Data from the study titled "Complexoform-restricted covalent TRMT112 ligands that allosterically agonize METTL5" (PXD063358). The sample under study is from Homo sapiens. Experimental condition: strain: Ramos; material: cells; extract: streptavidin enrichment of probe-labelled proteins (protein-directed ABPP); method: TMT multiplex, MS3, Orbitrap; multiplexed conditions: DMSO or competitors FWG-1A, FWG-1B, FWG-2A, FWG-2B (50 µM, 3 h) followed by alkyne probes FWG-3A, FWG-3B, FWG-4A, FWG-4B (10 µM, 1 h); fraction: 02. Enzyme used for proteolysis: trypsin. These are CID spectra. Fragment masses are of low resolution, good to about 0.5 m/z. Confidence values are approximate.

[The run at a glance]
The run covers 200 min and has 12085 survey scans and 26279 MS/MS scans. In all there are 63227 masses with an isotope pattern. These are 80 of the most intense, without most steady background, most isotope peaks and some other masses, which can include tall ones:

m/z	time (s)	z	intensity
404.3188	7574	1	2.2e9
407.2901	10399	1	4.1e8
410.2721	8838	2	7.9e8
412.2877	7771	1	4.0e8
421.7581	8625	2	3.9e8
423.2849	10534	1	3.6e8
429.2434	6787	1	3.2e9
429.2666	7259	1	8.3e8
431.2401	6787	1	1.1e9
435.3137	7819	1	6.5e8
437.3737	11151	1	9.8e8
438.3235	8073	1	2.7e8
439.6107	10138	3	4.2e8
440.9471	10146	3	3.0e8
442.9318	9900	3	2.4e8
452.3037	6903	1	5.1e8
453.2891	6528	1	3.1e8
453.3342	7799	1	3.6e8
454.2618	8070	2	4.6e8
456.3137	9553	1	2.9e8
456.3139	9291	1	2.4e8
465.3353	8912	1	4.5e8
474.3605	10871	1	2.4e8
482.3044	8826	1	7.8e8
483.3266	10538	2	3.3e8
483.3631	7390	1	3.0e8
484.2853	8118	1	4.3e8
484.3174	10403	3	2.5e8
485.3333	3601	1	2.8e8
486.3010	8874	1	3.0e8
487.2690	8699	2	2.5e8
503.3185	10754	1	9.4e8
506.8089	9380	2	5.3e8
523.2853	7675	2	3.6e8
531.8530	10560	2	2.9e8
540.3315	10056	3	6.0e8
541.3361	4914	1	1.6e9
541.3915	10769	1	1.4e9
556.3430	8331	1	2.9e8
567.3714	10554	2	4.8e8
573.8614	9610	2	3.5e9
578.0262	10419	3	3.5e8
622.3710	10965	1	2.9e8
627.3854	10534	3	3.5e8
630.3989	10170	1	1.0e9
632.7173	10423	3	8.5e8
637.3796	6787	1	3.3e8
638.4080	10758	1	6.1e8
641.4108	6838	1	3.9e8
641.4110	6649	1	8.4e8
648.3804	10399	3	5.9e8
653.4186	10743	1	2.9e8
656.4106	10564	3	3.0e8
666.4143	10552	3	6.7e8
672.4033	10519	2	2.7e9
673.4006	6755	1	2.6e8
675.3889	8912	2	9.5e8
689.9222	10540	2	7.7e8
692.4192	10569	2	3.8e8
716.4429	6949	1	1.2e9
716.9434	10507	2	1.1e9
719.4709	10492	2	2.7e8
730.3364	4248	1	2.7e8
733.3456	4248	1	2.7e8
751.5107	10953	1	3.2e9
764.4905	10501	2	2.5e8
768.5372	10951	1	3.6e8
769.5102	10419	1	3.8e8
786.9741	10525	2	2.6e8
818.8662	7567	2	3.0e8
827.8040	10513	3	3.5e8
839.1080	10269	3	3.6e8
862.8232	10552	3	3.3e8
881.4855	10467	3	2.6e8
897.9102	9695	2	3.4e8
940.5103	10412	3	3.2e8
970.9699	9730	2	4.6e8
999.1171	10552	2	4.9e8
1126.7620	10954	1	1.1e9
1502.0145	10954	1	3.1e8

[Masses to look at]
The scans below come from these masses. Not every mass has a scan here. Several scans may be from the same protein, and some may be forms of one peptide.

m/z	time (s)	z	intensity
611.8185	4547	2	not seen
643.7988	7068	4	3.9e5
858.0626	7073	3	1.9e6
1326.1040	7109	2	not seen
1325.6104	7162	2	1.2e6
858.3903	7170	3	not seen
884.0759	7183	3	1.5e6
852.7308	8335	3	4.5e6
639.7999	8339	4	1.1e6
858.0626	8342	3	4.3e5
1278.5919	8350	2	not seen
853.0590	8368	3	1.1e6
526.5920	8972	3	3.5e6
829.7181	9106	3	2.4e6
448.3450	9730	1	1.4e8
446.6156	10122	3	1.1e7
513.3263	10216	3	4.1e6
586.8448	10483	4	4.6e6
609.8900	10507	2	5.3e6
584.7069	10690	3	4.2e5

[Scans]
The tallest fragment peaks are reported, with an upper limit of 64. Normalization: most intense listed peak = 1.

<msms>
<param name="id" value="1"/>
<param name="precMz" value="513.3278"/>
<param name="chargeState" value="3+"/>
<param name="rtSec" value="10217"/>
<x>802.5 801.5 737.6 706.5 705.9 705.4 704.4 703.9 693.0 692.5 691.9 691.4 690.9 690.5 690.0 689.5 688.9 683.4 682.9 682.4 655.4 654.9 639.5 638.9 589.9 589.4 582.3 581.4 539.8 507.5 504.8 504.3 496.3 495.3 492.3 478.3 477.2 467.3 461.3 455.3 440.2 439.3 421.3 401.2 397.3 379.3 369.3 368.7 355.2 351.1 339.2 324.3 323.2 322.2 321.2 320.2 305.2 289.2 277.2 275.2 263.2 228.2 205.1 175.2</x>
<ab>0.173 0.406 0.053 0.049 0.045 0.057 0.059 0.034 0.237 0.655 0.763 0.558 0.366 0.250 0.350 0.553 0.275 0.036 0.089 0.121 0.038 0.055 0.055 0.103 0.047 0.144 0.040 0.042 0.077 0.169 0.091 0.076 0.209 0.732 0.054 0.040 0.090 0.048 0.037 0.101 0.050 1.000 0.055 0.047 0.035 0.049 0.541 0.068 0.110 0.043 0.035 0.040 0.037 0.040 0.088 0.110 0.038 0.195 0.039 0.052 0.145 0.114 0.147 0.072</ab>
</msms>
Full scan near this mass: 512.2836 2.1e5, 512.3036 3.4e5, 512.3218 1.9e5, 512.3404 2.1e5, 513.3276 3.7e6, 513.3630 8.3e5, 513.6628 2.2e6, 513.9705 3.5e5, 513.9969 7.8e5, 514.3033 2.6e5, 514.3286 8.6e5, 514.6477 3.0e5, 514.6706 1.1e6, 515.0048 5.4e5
Rank 1: [TMTpro]-K[TMTpro]PPFVVSR (prob. 90%)
Source protein: 5-taurinomethyluridine-[tRNA] synthase subunit MTO1, mitochondrial (MTO1, Q9Y2Z2)
Fragment assignments:
m/z 175.2: y1
m/z 369.3: b1^2
m/z 401.2: y7^2
m/z 507.5: p-H2O^3
m/z 539.8: b4^2
m/z 589.4: b5^2
m/z 638.9: b6^2
m/z 682.4: b7^2
m/z 704.4: y6
m/z 737.6: b1
m/z 801.5: y7
m/z 802.5: y7+i

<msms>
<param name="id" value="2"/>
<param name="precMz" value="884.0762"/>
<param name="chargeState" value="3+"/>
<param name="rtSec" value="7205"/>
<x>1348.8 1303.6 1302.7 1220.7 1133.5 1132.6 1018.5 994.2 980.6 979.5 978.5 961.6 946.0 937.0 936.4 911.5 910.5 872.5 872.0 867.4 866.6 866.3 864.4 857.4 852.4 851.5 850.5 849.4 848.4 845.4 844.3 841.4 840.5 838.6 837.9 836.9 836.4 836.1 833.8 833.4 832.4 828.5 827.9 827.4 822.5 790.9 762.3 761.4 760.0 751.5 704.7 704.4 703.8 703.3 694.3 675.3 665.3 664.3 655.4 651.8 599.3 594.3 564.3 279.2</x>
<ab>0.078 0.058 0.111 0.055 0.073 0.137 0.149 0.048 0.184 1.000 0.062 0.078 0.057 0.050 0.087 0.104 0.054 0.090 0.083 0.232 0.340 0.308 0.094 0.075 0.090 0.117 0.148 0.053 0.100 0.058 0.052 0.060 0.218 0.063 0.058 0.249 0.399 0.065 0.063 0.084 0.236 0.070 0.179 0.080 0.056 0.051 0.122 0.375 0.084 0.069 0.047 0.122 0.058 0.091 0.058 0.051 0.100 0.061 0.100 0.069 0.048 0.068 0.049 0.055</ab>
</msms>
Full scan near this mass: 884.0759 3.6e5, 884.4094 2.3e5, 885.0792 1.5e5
Rank 1: [TMTpro]-SGGGTGEEPGSQGLNGEAGPEDSTR (prob. 99%)
Source protein: Protein phosphatase 1G (PPM1G, O15355)
Fragment assignments:
m/z 651.8: y13^2
m/z 664.3: b5
m/z 694.3: b13-H2O^2
m/z 703.3: b13^2 or b6-H2O
m/z 704.4: y6
m/z 761.4: y7
m/z 762.3: y7+i
m/z 822.5: a7
m/z 827.4: y17-H2O^2
m/z 832.4: y8
m/z 833.4: y8+i
m/z 836.4: y17^2
m/z 845.4: b16^2
m/z 850.5: b7
m/z 936.4: b18-H2O^2
m/z 979.5: b8
m/z 980.6: b8+i
m/z 994.2: y20^2
m/z 1018.5: y10
m/z 1132.6: y11
m/z 1220.7: b11
m/z 1302.7: y13
m/z 1303.6: y13+i
m/z 1348.8: b12

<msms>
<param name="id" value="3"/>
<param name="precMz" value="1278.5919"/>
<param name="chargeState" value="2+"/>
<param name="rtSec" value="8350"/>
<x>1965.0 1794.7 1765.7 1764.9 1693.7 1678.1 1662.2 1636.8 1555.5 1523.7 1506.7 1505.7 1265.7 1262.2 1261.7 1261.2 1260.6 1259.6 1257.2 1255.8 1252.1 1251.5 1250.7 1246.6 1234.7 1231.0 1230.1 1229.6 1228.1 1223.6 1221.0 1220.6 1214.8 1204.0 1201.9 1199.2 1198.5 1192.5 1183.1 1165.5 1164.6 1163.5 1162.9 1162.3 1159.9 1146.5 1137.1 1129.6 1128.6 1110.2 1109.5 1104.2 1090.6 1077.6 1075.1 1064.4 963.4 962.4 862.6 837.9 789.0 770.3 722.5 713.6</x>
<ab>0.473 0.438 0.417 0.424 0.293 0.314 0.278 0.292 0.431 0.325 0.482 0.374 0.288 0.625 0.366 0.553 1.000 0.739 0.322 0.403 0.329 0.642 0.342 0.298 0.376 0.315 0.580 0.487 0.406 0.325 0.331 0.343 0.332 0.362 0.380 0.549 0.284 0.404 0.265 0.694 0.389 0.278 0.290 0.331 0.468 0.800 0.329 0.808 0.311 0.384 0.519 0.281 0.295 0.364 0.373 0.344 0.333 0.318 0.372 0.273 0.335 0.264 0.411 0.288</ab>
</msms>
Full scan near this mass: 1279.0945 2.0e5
Rank 1: [TMTpro]-SEAAEAGNGAETMAAEAESAQTR (prob. 90%)
Source protein: A-kinase anchor protein 8 (AKAP8, O43823)
Fragment assignments:
m/z 962.4: y9
m/z 1164.6: y11
m/z 1265.7: y12
m/z 1523.7: b13
m/z 1636.8: y16
m/z 1693.7: y17
m/z 1764.9: y18
m/z 1794.7: b16
m/z 1965.0: y20

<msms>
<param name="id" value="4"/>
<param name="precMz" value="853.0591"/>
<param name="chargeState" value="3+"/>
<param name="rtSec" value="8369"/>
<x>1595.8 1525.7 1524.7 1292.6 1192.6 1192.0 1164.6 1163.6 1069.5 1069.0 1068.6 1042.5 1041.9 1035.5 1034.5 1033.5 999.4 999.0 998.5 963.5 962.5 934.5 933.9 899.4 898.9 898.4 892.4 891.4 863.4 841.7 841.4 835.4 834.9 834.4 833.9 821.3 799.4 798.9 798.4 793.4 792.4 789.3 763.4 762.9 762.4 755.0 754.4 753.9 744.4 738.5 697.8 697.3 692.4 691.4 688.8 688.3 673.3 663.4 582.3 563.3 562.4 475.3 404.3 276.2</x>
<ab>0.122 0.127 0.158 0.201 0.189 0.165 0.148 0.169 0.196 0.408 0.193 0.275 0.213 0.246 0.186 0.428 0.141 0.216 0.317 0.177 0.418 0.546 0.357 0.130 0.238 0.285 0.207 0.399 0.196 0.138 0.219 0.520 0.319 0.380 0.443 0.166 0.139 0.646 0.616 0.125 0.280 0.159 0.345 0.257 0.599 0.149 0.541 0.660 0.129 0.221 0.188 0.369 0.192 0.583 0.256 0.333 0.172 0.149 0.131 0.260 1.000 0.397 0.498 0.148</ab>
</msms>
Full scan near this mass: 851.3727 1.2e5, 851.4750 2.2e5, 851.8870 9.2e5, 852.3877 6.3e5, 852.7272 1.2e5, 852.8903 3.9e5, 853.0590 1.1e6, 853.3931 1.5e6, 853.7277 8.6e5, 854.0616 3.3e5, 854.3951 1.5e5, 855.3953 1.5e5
Rank 1: [TMTpro]-SEAAEAGN[Deamidated]GAETMAAEAESAQTR (prob. 95%)
Source protein: A-kinase anchor protein 8 (AKAP8, O43823)
Fragment assignments:
m/z 276.2: y2
m/z 404.3: y3
m/z 475.3: y4
m/z 562.4: y5
m/z 563.3: y5+i
m/z 663.4: b4
m/z 673.3: y6-H2O
m/z 688.3: b12-H2O^2
m/z 691.4: y6
m/z 692.4: y6+i
m/z 697.3: b12^2
m/z 744.4: y7-H2O
m/z 753.9: b13-H2O^2
m/z 762.4: y7
m/z 762.9: b13^2
m/z 792.4: b5
m/z 793.4: b5+i
m/z 798.4: b14^2
m/z 833.9: b15^2
m/z 835.4: a6
m/z 863.4: b6
m/z 891.4: y8
m/z 892.4: y8+i
m/z 898.4: b16^2
m/z 933.9: b17^2
m/z 962.5: y9
m/z 963.5: y9+i
m/z 998.5: b18^2
m/z 1033.5: y10
m/z 1034.5: y10+i
m/z 1035.5: b8
m/z 1041.9: b19^2
m/z 1068.6: b20-H2O^2
m/z 1163.6: b10
m/z 1192.0: b22^2
m/z 1292.6: b11
m/z 1524.7: b13
m/z 1525.7: b13+i
m/z 1595.8: b14

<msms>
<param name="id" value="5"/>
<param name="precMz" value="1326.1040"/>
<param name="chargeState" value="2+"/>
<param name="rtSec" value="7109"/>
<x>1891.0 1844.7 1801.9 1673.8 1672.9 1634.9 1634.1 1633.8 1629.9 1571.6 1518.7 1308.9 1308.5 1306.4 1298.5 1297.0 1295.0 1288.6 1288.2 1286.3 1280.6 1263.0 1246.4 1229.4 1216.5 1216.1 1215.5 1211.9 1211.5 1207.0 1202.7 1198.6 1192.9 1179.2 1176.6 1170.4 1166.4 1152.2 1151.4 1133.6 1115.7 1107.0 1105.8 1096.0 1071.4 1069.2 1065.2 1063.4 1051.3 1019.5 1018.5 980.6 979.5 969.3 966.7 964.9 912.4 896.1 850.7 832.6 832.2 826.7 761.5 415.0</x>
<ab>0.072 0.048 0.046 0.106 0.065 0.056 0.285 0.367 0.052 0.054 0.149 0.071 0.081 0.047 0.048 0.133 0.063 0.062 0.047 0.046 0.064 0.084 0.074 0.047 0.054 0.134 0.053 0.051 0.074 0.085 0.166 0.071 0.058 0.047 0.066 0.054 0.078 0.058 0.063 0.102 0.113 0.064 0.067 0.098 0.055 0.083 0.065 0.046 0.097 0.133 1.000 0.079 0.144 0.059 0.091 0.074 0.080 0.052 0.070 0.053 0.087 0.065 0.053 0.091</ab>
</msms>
Relative to scan 2, the neutral mass is about 0.99 Da heavier. Recurring here: that scan's b8, y7 and y10.
Rank 1: [TMTpro]-SGGGTGEEPGSQGLN[Deamidated]GEAGPEDSTR (prob. 90%)
Source protein: Protein phosphatase 1G (PPM1G, O15355)
Fragment assignments:
m/z 761.5: y7
m/z 979.5: b8
m/z 980.6: b8+i
m/z 1018.5: y10
m/z 1019.5: y10+i
m/z 1133.6: b10
m/z 1202.7: b11-H2O
m/z 1518.7: y15 or b14
m/z 1633.8: b15
m/z 1673.8: b16-NH3
m/z 1891.0: b18

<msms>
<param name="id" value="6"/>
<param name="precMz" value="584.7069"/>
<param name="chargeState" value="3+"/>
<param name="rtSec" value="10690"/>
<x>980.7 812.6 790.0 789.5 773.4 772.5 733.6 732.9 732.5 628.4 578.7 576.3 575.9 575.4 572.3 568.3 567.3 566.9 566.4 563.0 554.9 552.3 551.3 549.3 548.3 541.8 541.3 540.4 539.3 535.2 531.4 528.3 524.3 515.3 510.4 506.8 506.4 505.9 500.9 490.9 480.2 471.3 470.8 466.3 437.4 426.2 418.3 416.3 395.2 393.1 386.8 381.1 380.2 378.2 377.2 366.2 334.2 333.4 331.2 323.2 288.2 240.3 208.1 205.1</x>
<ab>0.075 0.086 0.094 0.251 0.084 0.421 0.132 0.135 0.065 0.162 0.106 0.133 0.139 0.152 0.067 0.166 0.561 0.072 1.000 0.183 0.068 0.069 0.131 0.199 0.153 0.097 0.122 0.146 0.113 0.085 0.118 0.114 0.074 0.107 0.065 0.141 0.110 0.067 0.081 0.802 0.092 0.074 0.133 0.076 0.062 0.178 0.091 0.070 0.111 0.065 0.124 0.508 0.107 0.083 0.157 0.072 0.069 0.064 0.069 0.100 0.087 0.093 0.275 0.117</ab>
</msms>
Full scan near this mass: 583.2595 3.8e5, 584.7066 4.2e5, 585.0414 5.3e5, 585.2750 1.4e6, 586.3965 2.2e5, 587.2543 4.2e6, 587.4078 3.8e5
Rank 1: [TMTpro]-IPGVTPAAIINLLR (prob. 99%)
Source protein: 5-taurinomethyluridine-[tRNA] synthase subunit MTO1, mitochondrial (MTO1, Q9Y2Z2)
Fragment assignments:
m/z 288.2: y2
m/z 418.3: b1
m/z 470.8: b7^2
m/z 490.9: y9^2
m/z 506.8: b8^2
m/z 515.3: y4 or b2
m/z 541.8: y10^2
m/z 563.0: b9^2
m/z 572.3: b3
m/z 628.4: y5
m/z 732.9: b12^2
m/z 772.5: b5
m/z 773.4: b5+i
m/z 789.5: b13^2
m/z 812.6: y7
m/z 980.7: y9

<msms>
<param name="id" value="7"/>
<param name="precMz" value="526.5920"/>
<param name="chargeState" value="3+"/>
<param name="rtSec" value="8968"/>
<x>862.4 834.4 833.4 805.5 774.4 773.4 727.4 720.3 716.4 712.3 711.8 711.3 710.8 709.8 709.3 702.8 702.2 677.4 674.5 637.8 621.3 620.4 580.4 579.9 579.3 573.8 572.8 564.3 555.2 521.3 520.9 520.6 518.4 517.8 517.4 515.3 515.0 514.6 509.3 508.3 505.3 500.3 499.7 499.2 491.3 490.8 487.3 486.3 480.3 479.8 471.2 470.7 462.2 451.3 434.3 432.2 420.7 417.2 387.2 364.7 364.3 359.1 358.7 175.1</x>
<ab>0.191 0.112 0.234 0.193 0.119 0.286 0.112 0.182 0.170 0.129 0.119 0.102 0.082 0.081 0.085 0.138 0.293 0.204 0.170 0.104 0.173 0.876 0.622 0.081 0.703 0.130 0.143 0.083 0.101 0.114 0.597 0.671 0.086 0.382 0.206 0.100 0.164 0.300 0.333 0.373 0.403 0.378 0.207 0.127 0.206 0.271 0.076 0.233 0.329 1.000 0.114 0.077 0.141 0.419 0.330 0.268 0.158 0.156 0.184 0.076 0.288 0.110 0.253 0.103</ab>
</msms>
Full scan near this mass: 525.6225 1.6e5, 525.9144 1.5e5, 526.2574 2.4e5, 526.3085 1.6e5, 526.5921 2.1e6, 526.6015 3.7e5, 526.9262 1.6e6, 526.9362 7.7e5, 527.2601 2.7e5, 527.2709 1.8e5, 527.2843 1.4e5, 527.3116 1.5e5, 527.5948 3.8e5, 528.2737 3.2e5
Rank 1: [TMTpro]-EAN[Deamidated]GQGHFQER (prob. 99%)
Source protein: DENN domain-containing protein 2D (DENND2D, Q9H6A0)
Fragment assignments:
m/z 175.1: y1
m/z 358.7: y5^2 or y9^3
m/z 387.2: y6^2
m/z 432.2: y3 or b6^2
m/z 434.3: b1
m/z 451.3: y7^2
m/z 470.7: y8-H2O^2
m/z 479.8: y8^2
m/z 500.3: b7^2
m/z 505.3: b2
m/z 520.6: p-H2O^3
m/z 572.8: y10^2
m/z 579.3: y4
m/z 620.4: b3
m/z 621.3: b3+i
m/z 637.8: b9^2
m/z 677.4: b4
m/z 716.4: y5
m/z 773.4: y6
m/z 774.4: y6+i
m/z 805.5: b5
m/z 862.4: b6

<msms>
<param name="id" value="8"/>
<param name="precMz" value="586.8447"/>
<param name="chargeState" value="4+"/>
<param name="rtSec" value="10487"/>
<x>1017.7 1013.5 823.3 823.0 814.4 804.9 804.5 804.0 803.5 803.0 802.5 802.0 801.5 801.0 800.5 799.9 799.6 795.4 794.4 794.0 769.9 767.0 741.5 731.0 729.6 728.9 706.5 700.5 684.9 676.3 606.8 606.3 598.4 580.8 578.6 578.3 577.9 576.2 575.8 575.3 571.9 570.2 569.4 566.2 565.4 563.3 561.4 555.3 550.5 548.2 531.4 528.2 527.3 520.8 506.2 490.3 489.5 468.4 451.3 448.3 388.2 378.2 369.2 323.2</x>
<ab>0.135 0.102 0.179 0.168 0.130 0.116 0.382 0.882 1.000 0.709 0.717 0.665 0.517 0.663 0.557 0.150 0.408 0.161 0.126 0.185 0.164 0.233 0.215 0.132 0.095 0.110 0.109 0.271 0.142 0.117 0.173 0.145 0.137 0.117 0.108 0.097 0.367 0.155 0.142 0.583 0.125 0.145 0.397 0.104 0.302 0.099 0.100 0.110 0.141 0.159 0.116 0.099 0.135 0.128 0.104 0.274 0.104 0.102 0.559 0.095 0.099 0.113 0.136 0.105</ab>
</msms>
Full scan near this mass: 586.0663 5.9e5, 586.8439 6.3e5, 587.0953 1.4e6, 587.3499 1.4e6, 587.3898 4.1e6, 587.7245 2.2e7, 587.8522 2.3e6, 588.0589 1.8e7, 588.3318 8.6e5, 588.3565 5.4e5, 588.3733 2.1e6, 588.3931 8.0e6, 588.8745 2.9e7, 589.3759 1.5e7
Rank 1: [TMTpro]-SRQEMK[TMTpro]NPISNK[TMTpro] (prob. 80%); or something else (prob. 20%)
Source protein: Coiled-coil domain-containing protein 137 (CCDC137, Q6PK04), if the peptide is right
Fragment assignments:
m/z 451.3: y1
m/z 548.2: b2 or y2-NH3
m/z 565.4: y2
m/z 566.2: y2+i
m/z 676.3: b3
m/z 684.9: b6^2

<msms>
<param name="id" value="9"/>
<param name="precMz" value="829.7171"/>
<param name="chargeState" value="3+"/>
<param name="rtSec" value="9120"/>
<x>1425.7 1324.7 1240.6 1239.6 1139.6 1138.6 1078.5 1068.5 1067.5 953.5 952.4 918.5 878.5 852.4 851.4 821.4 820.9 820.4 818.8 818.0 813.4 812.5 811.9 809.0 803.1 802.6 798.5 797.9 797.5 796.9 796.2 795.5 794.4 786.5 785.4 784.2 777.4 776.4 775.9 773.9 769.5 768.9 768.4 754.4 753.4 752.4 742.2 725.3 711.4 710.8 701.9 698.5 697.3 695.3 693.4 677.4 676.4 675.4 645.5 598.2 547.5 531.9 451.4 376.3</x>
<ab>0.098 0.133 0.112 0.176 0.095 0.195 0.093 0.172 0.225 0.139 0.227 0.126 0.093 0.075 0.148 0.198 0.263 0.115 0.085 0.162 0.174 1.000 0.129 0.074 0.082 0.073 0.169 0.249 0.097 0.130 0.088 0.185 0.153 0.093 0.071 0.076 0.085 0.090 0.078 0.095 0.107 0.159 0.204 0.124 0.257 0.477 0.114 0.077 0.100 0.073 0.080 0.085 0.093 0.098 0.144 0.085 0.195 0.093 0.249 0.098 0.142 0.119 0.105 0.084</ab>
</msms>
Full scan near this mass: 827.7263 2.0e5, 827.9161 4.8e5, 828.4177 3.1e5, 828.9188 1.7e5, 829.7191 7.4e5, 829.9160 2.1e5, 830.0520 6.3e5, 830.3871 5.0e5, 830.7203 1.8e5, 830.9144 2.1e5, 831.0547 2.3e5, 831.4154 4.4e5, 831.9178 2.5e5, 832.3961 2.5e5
Rank 1: AGNEK[TMTpro]EEGETADTVGC[Carbamidomethyl]C[Carbamidomethyl]SLR (prob. 90%)
Source protein: DNA topoisomerase 1 (TOP1, P11387)
Fragment assignments:
m/z 531.9: b7^2
m/z 675.4: b10^2
m/z 695.3: y5
m/z 701.9: b11-H2O^2
m/z 710.8: b11^2
m/z 752.4: y6
m/z 753.4: y6+i
m/z 768.4: b12^2
m/z 786.5: b5-H2O
m/z 851.4: y7
m/z 852.4: y7+i
m/z 952.4: y8
m/z 953.5: y8+i
m/z 1067.5: y9
m/z 1068.5: y9+i
m/z 1138.6: y10
m/z 1139.6: y10+i
m/z 1239.6: y11
m/z 1240.6: y11+i
m/z 1425.7: y13

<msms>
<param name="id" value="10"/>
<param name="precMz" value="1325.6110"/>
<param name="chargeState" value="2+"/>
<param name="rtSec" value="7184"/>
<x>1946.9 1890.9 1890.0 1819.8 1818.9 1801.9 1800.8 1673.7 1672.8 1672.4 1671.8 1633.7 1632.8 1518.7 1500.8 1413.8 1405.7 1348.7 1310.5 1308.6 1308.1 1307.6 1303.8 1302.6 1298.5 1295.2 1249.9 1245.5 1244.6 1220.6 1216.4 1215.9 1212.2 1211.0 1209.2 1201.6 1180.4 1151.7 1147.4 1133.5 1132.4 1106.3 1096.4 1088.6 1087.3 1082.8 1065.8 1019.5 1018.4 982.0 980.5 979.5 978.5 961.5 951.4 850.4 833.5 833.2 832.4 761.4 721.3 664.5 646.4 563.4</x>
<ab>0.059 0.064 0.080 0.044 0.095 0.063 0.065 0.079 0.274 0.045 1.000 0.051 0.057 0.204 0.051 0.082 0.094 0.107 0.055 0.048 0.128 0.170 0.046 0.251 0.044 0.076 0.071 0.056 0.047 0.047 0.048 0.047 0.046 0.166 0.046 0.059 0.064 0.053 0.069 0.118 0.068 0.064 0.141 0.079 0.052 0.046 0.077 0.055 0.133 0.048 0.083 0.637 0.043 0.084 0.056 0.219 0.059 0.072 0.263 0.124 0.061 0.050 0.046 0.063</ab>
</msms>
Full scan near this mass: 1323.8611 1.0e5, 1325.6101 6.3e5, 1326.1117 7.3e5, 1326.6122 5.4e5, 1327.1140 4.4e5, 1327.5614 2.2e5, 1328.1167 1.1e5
Same neutral mass as scan 2, at another charge and at about the same time. Shared peaks include that scan's b8, b11, b12, y7, y8, y10, y11 and y13.
Rank 1: [TMTpro]-SGGGTGEEPGSQGLNGEAGPEDSTR (prob. 99%)
Source protein: Protein phosphatase 1G (PPM1G, O15355)
Fragment assignments:
m/z 563.4: b4
m/z 646.4: b5-H2O
m/z 664.5: b5
m/z 721.3: b6
m/z 761.4: y7
m/z 832.4: y8
m/z 850.4: b7
m/z 961.5: y9 or b8-H2O
m/z 979.5: b8
m/z 980.5: b8+i
m/z 1018.4: y10
m/z 1019.5: y10+i
m/z 1132.4: y11
m/z 1133.5: b10
m/z 1220.6: b11
m/z 1245.5: y12
m/z 1302.6: y13
m/z 1303.8: y13+i
m/z 1348.7: b12
m/z 1405.7: b13
m/z 1518.7: b14
m/z 1632.8: b15
m/z 1633.7: b15+i
m/z 1671.8: y17
m/z 1818.9: b17
m/z 1819.8: b17+i
m/z 1890.0: b18
m/z 1890.9: b18+i
m/z 1946.9: b19

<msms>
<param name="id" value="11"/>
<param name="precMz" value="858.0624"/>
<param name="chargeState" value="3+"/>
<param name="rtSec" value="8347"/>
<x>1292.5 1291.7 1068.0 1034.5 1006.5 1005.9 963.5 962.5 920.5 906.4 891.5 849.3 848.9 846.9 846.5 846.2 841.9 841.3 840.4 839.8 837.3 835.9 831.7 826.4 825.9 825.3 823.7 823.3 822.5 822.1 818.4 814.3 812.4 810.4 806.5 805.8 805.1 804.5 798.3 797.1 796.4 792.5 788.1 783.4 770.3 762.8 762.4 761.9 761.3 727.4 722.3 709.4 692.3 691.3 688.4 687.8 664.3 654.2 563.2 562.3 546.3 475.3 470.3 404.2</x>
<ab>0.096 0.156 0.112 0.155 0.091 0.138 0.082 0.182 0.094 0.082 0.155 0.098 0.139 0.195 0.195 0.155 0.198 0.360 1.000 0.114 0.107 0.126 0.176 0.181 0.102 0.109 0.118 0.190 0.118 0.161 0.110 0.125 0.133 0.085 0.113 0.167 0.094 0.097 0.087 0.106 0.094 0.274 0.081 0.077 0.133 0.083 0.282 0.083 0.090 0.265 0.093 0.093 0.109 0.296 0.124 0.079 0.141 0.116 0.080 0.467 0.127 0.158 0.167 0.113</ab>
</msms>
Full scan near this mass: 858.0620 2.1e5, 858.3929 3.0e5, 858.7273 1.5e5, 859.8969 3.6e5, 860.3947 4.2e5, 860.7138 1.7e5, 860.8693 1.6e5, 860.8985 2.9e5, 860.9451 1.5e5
Relative to scan 4, the neutral mass is about 15.01 Da heavier. The peaks in common include scan 4's b5, y3, y4, y5, y6, y7, y8 and y9. Shifted by that mass, divided by the ion's charge: that scan's b14^2 to 805.8, b18^2 to 1005.9.
Rank 1: [TMTpro]-SEAAEAGNGAETM[Oxidation]AAEAESAQTR (prob. 99%)
Source protein: A-kinase anchor protein 8 (AKAP8, O43823)
Fragment assignments:
m/z 404.2: y3
m/z 475.3: y4
m/z 562.3: y5
m/z 563.2: y5+i
m/z 687.8: b12-H2O^2
m/z 691.3: y6
m/z 692.3: y6+i
m/z 762.4: y7
m/z 770.3: b13^2 or y15^2
m/z 792.5: b5
m/z 805.8: b14^2
m/z 891.5: y8
m/z 920.5: b7
m/z 962.5: y9
m/z 963.5: y9+i
m/z 1005.9: b18^2
m/z 1034.5: b8
m/z 1291.7: b11
m/z 1292.5: b11+i

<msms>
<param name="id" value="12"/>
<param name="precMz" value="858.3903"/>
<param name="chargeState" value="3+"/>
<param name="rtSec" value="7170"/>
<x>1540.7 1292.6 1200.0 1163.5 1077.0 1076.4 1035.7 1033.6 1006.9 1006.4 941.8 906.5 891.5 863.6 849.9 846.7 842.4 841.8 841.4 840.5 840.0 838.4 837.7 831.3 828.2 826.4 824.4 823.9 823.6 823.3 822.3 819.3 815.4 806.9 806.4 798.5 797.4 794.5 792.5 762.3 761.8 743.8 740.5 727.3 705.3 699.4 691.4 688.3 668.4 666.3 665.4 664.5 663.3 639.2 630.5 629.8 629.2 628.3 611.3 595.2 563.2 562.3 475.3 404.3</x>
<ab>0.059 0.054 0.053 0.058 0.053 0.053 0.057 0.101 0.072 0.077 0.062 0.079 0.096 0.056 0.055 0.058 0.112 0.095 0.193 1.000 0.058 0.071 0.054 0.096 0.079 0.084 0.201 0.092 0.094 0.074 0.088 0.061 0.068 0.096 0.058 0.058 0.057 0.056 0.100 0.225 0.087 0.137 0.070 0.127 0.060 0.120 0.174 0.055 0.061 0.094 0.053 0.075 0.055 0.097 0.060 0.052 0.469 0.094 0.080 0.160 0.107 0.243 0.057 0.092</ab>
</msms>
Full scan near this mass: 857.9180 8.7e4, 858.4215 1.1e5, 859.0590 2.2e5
Against scan 11, the neutral mass is about 0.98 Da heavier. Shared peaks include that scan's b5, b18^2, y3, y4, y5, y6 and y7.
Rank 1: [TMTpro]-SEAAEAGN[Deamidated]GAETM[Oxidation]AAEAESAQTR (prob. 95%)
Source protein: A-kinase anchor protein 8 (AKAP8, O43823)
Fragment assignments:
m/z 404.3: y3
m/z 475.3: y4
m/z 562.3: y5
m/z 563.2: y5+i
m/z 663.3: b4
m/z 691.4: y6
m/z 762.3: y7
m/z 792.5: b5
m/z 797.4: b14-H2O^2
m/z 806.4: b14^2
m/z 841.8: b15^2
m/z 863.6: b6
m/z 891.5: y8 or y18^2
m/z 906.5: b16^2
m/z 1006.4: b18^2
m/z 1033.6: y10
m/z 1035.7: b8
m/z 1200.0: b22^2
m/z 1292.6: b11
m/z 1540.7: b13

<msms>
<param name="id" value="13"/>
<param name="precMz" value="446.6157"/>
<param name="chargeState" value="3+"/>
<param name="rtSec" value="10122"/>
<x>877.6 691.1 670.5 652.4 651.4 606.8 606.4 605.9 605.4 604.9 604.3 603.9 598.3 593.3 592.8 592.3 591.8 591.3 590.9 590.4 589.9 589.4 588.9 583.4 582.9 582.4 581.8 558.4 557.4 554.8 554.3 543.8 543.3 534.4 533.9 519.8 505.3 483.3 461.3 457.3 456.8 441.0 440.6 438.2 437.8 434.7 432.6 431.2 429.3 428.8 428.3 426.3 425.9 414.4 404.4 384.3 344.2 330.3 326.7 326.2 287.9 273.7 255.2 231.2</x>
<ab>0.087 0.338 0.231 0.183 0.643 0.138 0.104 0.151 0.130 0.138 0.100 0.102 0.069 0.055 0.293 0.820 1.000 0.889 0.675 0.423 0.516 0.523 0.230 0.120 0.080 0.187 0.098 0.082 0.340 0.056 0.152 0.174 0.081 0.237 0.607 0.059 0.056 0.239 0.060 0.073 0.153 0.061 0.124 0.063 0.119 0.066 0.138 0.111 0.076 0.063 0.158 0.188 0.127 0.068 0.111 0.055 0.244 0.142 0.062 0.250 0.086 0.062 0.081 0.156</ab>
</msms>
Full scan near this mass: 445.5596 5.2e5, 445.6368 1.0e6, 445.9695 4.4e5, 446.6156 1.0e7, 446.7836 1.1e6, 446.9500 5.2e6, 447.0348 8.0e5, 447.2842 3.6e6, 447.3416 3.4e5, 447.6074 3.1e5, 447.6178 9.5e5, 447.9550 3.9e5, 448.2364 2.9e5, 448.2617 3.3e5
Rank 1: [TMTpro]-RLLPAGPGPR (prob. 99%)
Source protein: DENN domain-containing protein 2D (DENND2D, Q9H6A0)
Fragment assignments:
m/z 231.2: b1^2
m/z 255.2: y2-NH3
m/z 287.9: b2^2
m/z 326.2: y7^2
m/z 344.2: b3^2
m/z 426.3: y4
m/z 428.3: b5^2
m/z 441.0: p-H2O^3
m/z 456.8: b6^2
m/z 461.3: b1
m/z 483.3: y5
m/z 505.3: b7^2
m/z 533.9: b8^2
m/z 554.3: y6
m/z 557.4: b2-NH3
m/z 558.4: b2-NH3+i
m/z 582.4: b9^2
m/z 651.4: y7
m/z 652.4: y7+i
m/z 670.5: b3-NH3
m/z 877.6: y9

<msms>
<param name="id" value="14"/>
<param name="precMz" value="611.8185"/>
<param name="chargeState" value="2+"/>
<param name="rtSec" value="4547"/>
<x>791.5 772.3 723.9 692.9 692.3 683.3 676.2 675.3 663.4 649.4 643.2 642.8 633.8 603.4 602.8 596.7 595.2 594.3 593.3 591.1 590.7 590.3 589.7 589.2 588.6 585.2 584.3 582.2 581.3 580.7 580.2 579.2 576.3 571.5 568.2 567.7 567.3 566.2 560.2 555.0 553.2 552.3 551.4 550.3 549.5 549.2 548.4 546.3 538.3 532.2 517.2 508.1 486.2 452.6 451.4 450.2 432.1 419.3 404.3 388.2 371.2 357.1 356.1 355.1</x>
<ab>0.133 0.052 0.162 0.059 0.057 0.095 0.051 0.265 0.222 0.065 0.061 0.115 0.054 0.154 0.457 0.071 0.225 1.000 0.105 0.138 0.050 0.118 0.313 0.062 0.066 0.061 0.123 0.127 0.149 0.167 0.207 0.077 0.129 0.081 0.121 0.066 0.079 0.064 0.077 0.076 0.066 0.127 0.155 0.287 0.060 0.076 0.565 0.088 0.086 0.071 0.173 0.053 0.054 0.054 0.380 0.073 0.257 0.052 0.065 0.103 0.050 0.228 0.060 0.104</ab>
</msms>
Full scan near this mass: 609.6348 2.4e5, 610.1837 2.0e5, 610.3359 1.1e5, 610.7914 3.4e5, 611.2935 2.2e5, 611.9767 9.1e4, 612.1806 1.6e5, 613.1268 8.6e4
Rank 1: [Acetyl]-M[Oxidation]ELQDPK[TMTpro] (prob. 99%)
Source protein: Sodium-coupled neutral amino acid transporter 5 (SLC38A5, Q8WUX1)
Fragment assignments:
m/z 404.3: a3
m/z 432.1: b3
m/z 451.4: y1
m/z 452.6: y1+i
m/z 548.4: y2
m/z 560.2: b4
m/z 602.8: p-H2O^2
m/z 663.4: y3
m/z 675.3: b5
m/z 676.2: b5+i
m/z 772.3: b6
m/z 791.5: y4

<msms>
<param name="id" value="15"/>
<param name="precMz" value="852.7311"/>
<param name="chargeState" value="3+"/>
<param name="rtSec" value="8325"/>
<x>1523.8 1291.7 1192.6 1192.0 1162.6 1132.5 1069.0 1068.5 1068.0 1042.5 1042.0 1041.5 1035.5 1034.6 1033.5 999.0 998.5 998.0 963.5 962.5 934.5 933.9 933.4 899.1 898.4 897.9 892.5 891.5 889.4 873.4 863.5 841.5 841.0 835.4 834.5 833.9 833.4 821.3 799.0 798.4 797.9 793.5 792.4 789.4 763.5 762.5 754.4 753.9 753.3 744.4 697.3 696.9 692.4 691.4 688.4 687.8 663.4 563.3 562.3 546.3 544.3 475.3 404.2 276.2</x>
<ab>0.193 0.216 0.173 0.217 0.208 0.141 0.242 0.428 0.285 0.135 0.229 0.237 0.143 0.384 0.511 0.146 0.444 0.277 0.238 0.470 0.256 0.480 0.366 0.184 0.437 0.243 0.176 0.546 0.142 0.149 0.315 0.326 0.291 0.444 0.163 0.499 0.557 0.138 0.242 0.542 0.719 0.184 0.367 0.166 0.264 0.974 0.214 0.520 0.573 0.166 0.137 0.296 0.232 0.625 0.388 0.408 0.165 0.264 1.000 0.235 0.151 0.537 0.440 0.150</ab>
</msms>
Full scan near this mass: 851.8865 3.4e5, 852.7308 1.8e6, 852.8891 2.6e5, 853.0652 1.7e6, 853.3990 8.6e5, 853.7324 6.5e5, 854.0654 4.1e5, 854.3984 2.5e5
Compared with scan 4, this peptide measures about 0.98 Da lighter. Shared peaks include scan 4's y2, y3, y4, y5, y6, y8, y9 and y10.
Rank 1: [TMTpro]-SEAAEAGNGAETMAAEAESAQTR (prob. 99%)
Source protein: A-kinase anchor protein 8 (AKAP8, O43823)
Fragment assignments:
m/z 276.2: y2
m/z 404.2: y3
m/z 475.3: y4
m/z 544.3: y5-H2O
m/z 546.3: b9^2
m/z 562.3: y5
m/z 563.3: y5+i
m/z 663.4: b4
m/z 687.8: b12-H2O^2
m/z 691.4: y6
m/z 692.4: y6+i
m/z 696.9: b12^2
m/z 744.4: y7-H2O
m/z 762.5: b13^2 or y7
m/z 792.4: b5
m/z 793.5: b5+i
m/z 797.9: b14^2
m/z 833.4: b15^2
m/z 863.5: b6
m/z 873.4: y8-H2O
m/z 891.5: y8
m/z 892.5: y8+i
m/z 898.4: b16^2
m/z 933.4: b17^2
m/z 962.5: y9
m/z 963.5: y9+i
m/z 998.0: b18^2
m/z 1033.5: y10
m/z 1041.5: b19^2
m/z 1068.0: b20-H2O^2
m/z 1162.6: b10
m/z 1192.0: b22^2
m/z 1291.7: b11
m/z 1523.8: b13

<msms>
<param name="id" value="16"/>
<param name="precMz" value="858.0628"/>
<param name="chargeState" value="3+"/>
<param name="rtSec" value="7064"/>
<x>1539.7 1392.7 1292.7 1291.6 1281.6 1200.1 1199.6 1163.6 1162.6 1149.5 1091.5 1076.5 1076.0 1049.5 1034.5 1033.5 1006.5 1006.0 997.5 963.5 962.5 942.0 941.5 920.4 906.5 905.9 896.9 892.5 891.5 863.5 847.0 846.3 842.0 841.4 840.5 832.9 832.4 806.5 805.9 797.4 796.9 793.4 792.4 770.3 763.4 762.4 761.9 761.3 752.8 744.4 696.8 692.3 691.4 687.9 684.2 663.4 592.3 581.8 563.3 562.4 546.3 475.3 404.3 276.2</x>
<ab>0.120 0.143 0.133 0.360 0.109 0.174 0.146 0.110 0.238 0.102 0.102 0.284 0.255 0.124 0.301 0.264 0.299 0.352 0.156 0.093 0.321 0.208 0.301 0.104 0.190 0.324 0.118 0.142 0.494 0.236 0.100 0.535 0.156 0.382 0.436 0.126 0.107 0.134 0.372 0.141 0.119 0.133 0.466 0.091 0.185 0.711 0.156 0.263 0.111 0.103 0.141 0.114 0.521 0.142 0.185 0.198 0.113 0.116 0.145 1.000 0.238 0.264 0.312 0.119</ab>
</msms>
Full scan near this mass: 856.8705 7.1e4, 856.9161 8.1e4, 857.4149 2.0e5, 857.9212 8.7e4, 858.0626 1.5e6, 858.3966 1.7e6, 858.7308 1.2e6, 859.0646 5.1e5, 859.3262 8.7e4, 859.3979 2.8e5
The same precursor as scan 11, but 21 min earlier. The peaks in common include that scan's b18^2, y3, y4, y5, y6, y7, y8 and y9.
Rank 1: [TMTpro]-SEAAEAGNGAETM[Oxidation]AAEAESAQTR (prob. 99%)
Source protein: A-kinase anchor protein 8 (AKAP8, O43823)
Fragment assignments:
m/z 276.2: y2
m/z 404.3: y3
m/z 475.3: y4
m/z 562.4: y5
m/z 563.3: y5+i
m/z 581.8: y11-H2O^2 or b10^2
m/z 592.3: b3
m/z 663.4: b4
m/z 687.9: b12-H2O^2
m/z 691.4: y6
m/z 692.3: y6+i
m/z 696.8: b12^2 or y13-H2O^2
m/z 744.4: y7-H2O
m/z 762.4: y7
m/z 763.4: y7+i
m/z 770.3: b13^2 or y15^2
m/z 792.4: b5
m/z 793.4: b5+i
m/z 796.9: b14-H2O^2
m/z 805.9: b14^2
m/z 832.4: b15-H2O^2
m/z 863.5: b6
m/z 891.5: y8
m/z 892.5: y8+i
m/z 896.9: b16-H2O^2
m/z 905.9: b16^2
m/z 920.4: b7
m/z 941.5: b17^2
m/z 962.5: y9
m/z 963.5: y9+i
m/z 1006.0: b18^2
m/z 1033.5: y10
m/z 1034.5: b8
m/z 1049.5: b19^2
m/z 1076.0: b20-H2O^2
m/z 1162.6: b10
m/z 1163.6: b10+i
m/z 1199.6: b22^2
m/z 1281.6: y12
m/z 1291.6: b11
m/z 1292.7: b11+i
m/z 1392.7: b12
m/z 1539.7: b13

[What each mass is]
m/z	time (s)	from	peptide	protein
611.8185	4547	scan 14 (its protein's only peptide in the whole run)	[Acetyl]-M[Oxidation]ELQDPK[TMTpro]	SLC38A5 (rests on one peptide)
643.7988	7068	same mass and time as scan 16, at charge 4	[TMTpro]-SEAAEAGNGAETM[Oxidation]AAEAESAQTR	AKAP8
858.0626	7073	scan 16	[TMTpro]-SEAAEAGNGAETM[Oxidation]AAEAESAQTR	AKAP8
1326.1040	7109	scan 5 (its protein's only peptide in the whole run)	[TMTpro]-SGGGTGEEPGSQGLN[Deamidated]GEAGPEDSTR	PPM1G (rests on one peptide)
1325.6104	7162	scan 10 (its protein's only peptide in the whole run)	[TMTpro]-SGGGTGEEPGSQGLNGEAGPEDSTR	PPM1G (rests on one peptide)
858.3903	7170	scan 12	[TMTpro]-SEAAEAGN[Deamidated]GAETM[Oxidation]AAEAESAQTR	AKAP8
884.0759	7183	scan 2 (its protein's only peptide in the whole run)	[TMTpro]-SGGGTGEEPGSQGLNGEAGPEDSTR	PPM1G (rests on one peptide)
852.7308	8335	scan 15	[TMTpro]-SEAAEAGNGAETMAAEAESAQTR	AKAP8
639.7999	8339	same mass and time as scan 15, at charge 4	[TMTpro]-SEAAEAGNGAETMAAEAESAQTR	AKAP8
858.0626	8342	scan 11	[TMTpro]-SEAAEAGNGAETM[Oxidation]AAEAESAQTR	AKAP8
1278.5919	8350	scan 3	[TMTpro]-SEAAEAGNGAETMAAEAESAQTR	AKAP8
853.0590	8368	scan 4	[TMTpro]-SEAAEAGN[Deamidated]GAETMAAEAESAQTR	AKAP8
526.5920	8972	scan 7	[TMTpro]-EAN[Deamidated]GQGHFQER	DENND2D
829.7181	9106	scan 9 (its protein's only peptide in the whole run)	AGNEK[TMTpro]EEGETADTVGC[Carbamidomethyl]C[Carbamidomethyl]SLR	TOP1 (rests on one peptide)
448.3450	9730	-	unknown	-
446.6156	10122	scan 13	[TMTpro]-RLLPAGPGPR	DENND2D
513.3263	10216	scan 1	[TMTpro]-K[TMTpro]PPFVVSR	MTO1
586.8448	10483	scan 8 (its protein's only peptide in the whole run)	[TMTpro]-SRQEMK[TMTpro]NPISNK[TMTpro] (uncertain)	CCDC137, if the peptide is right (rests on one peptide)
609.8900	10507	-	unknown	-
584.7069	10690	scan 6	[TMTpro]-IPGVTPAAIINLLR	MTO1

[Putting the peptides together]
- Scans 1 and 6: 2 peptides of 5-taurinomethyluridine-[tRNA] synthase subunit MTO1, mitochondrial (MTO1, Q9Y2Z2). These scans cover residues 460-467 and 671-684 of its 717 residues.
- Scans 7 and 13: 2 peptides of DENN domain-containing protein 2D (DENND2D, Q9H6A0). These scans cover residues 140-149 and 397-407 of its 471 residues.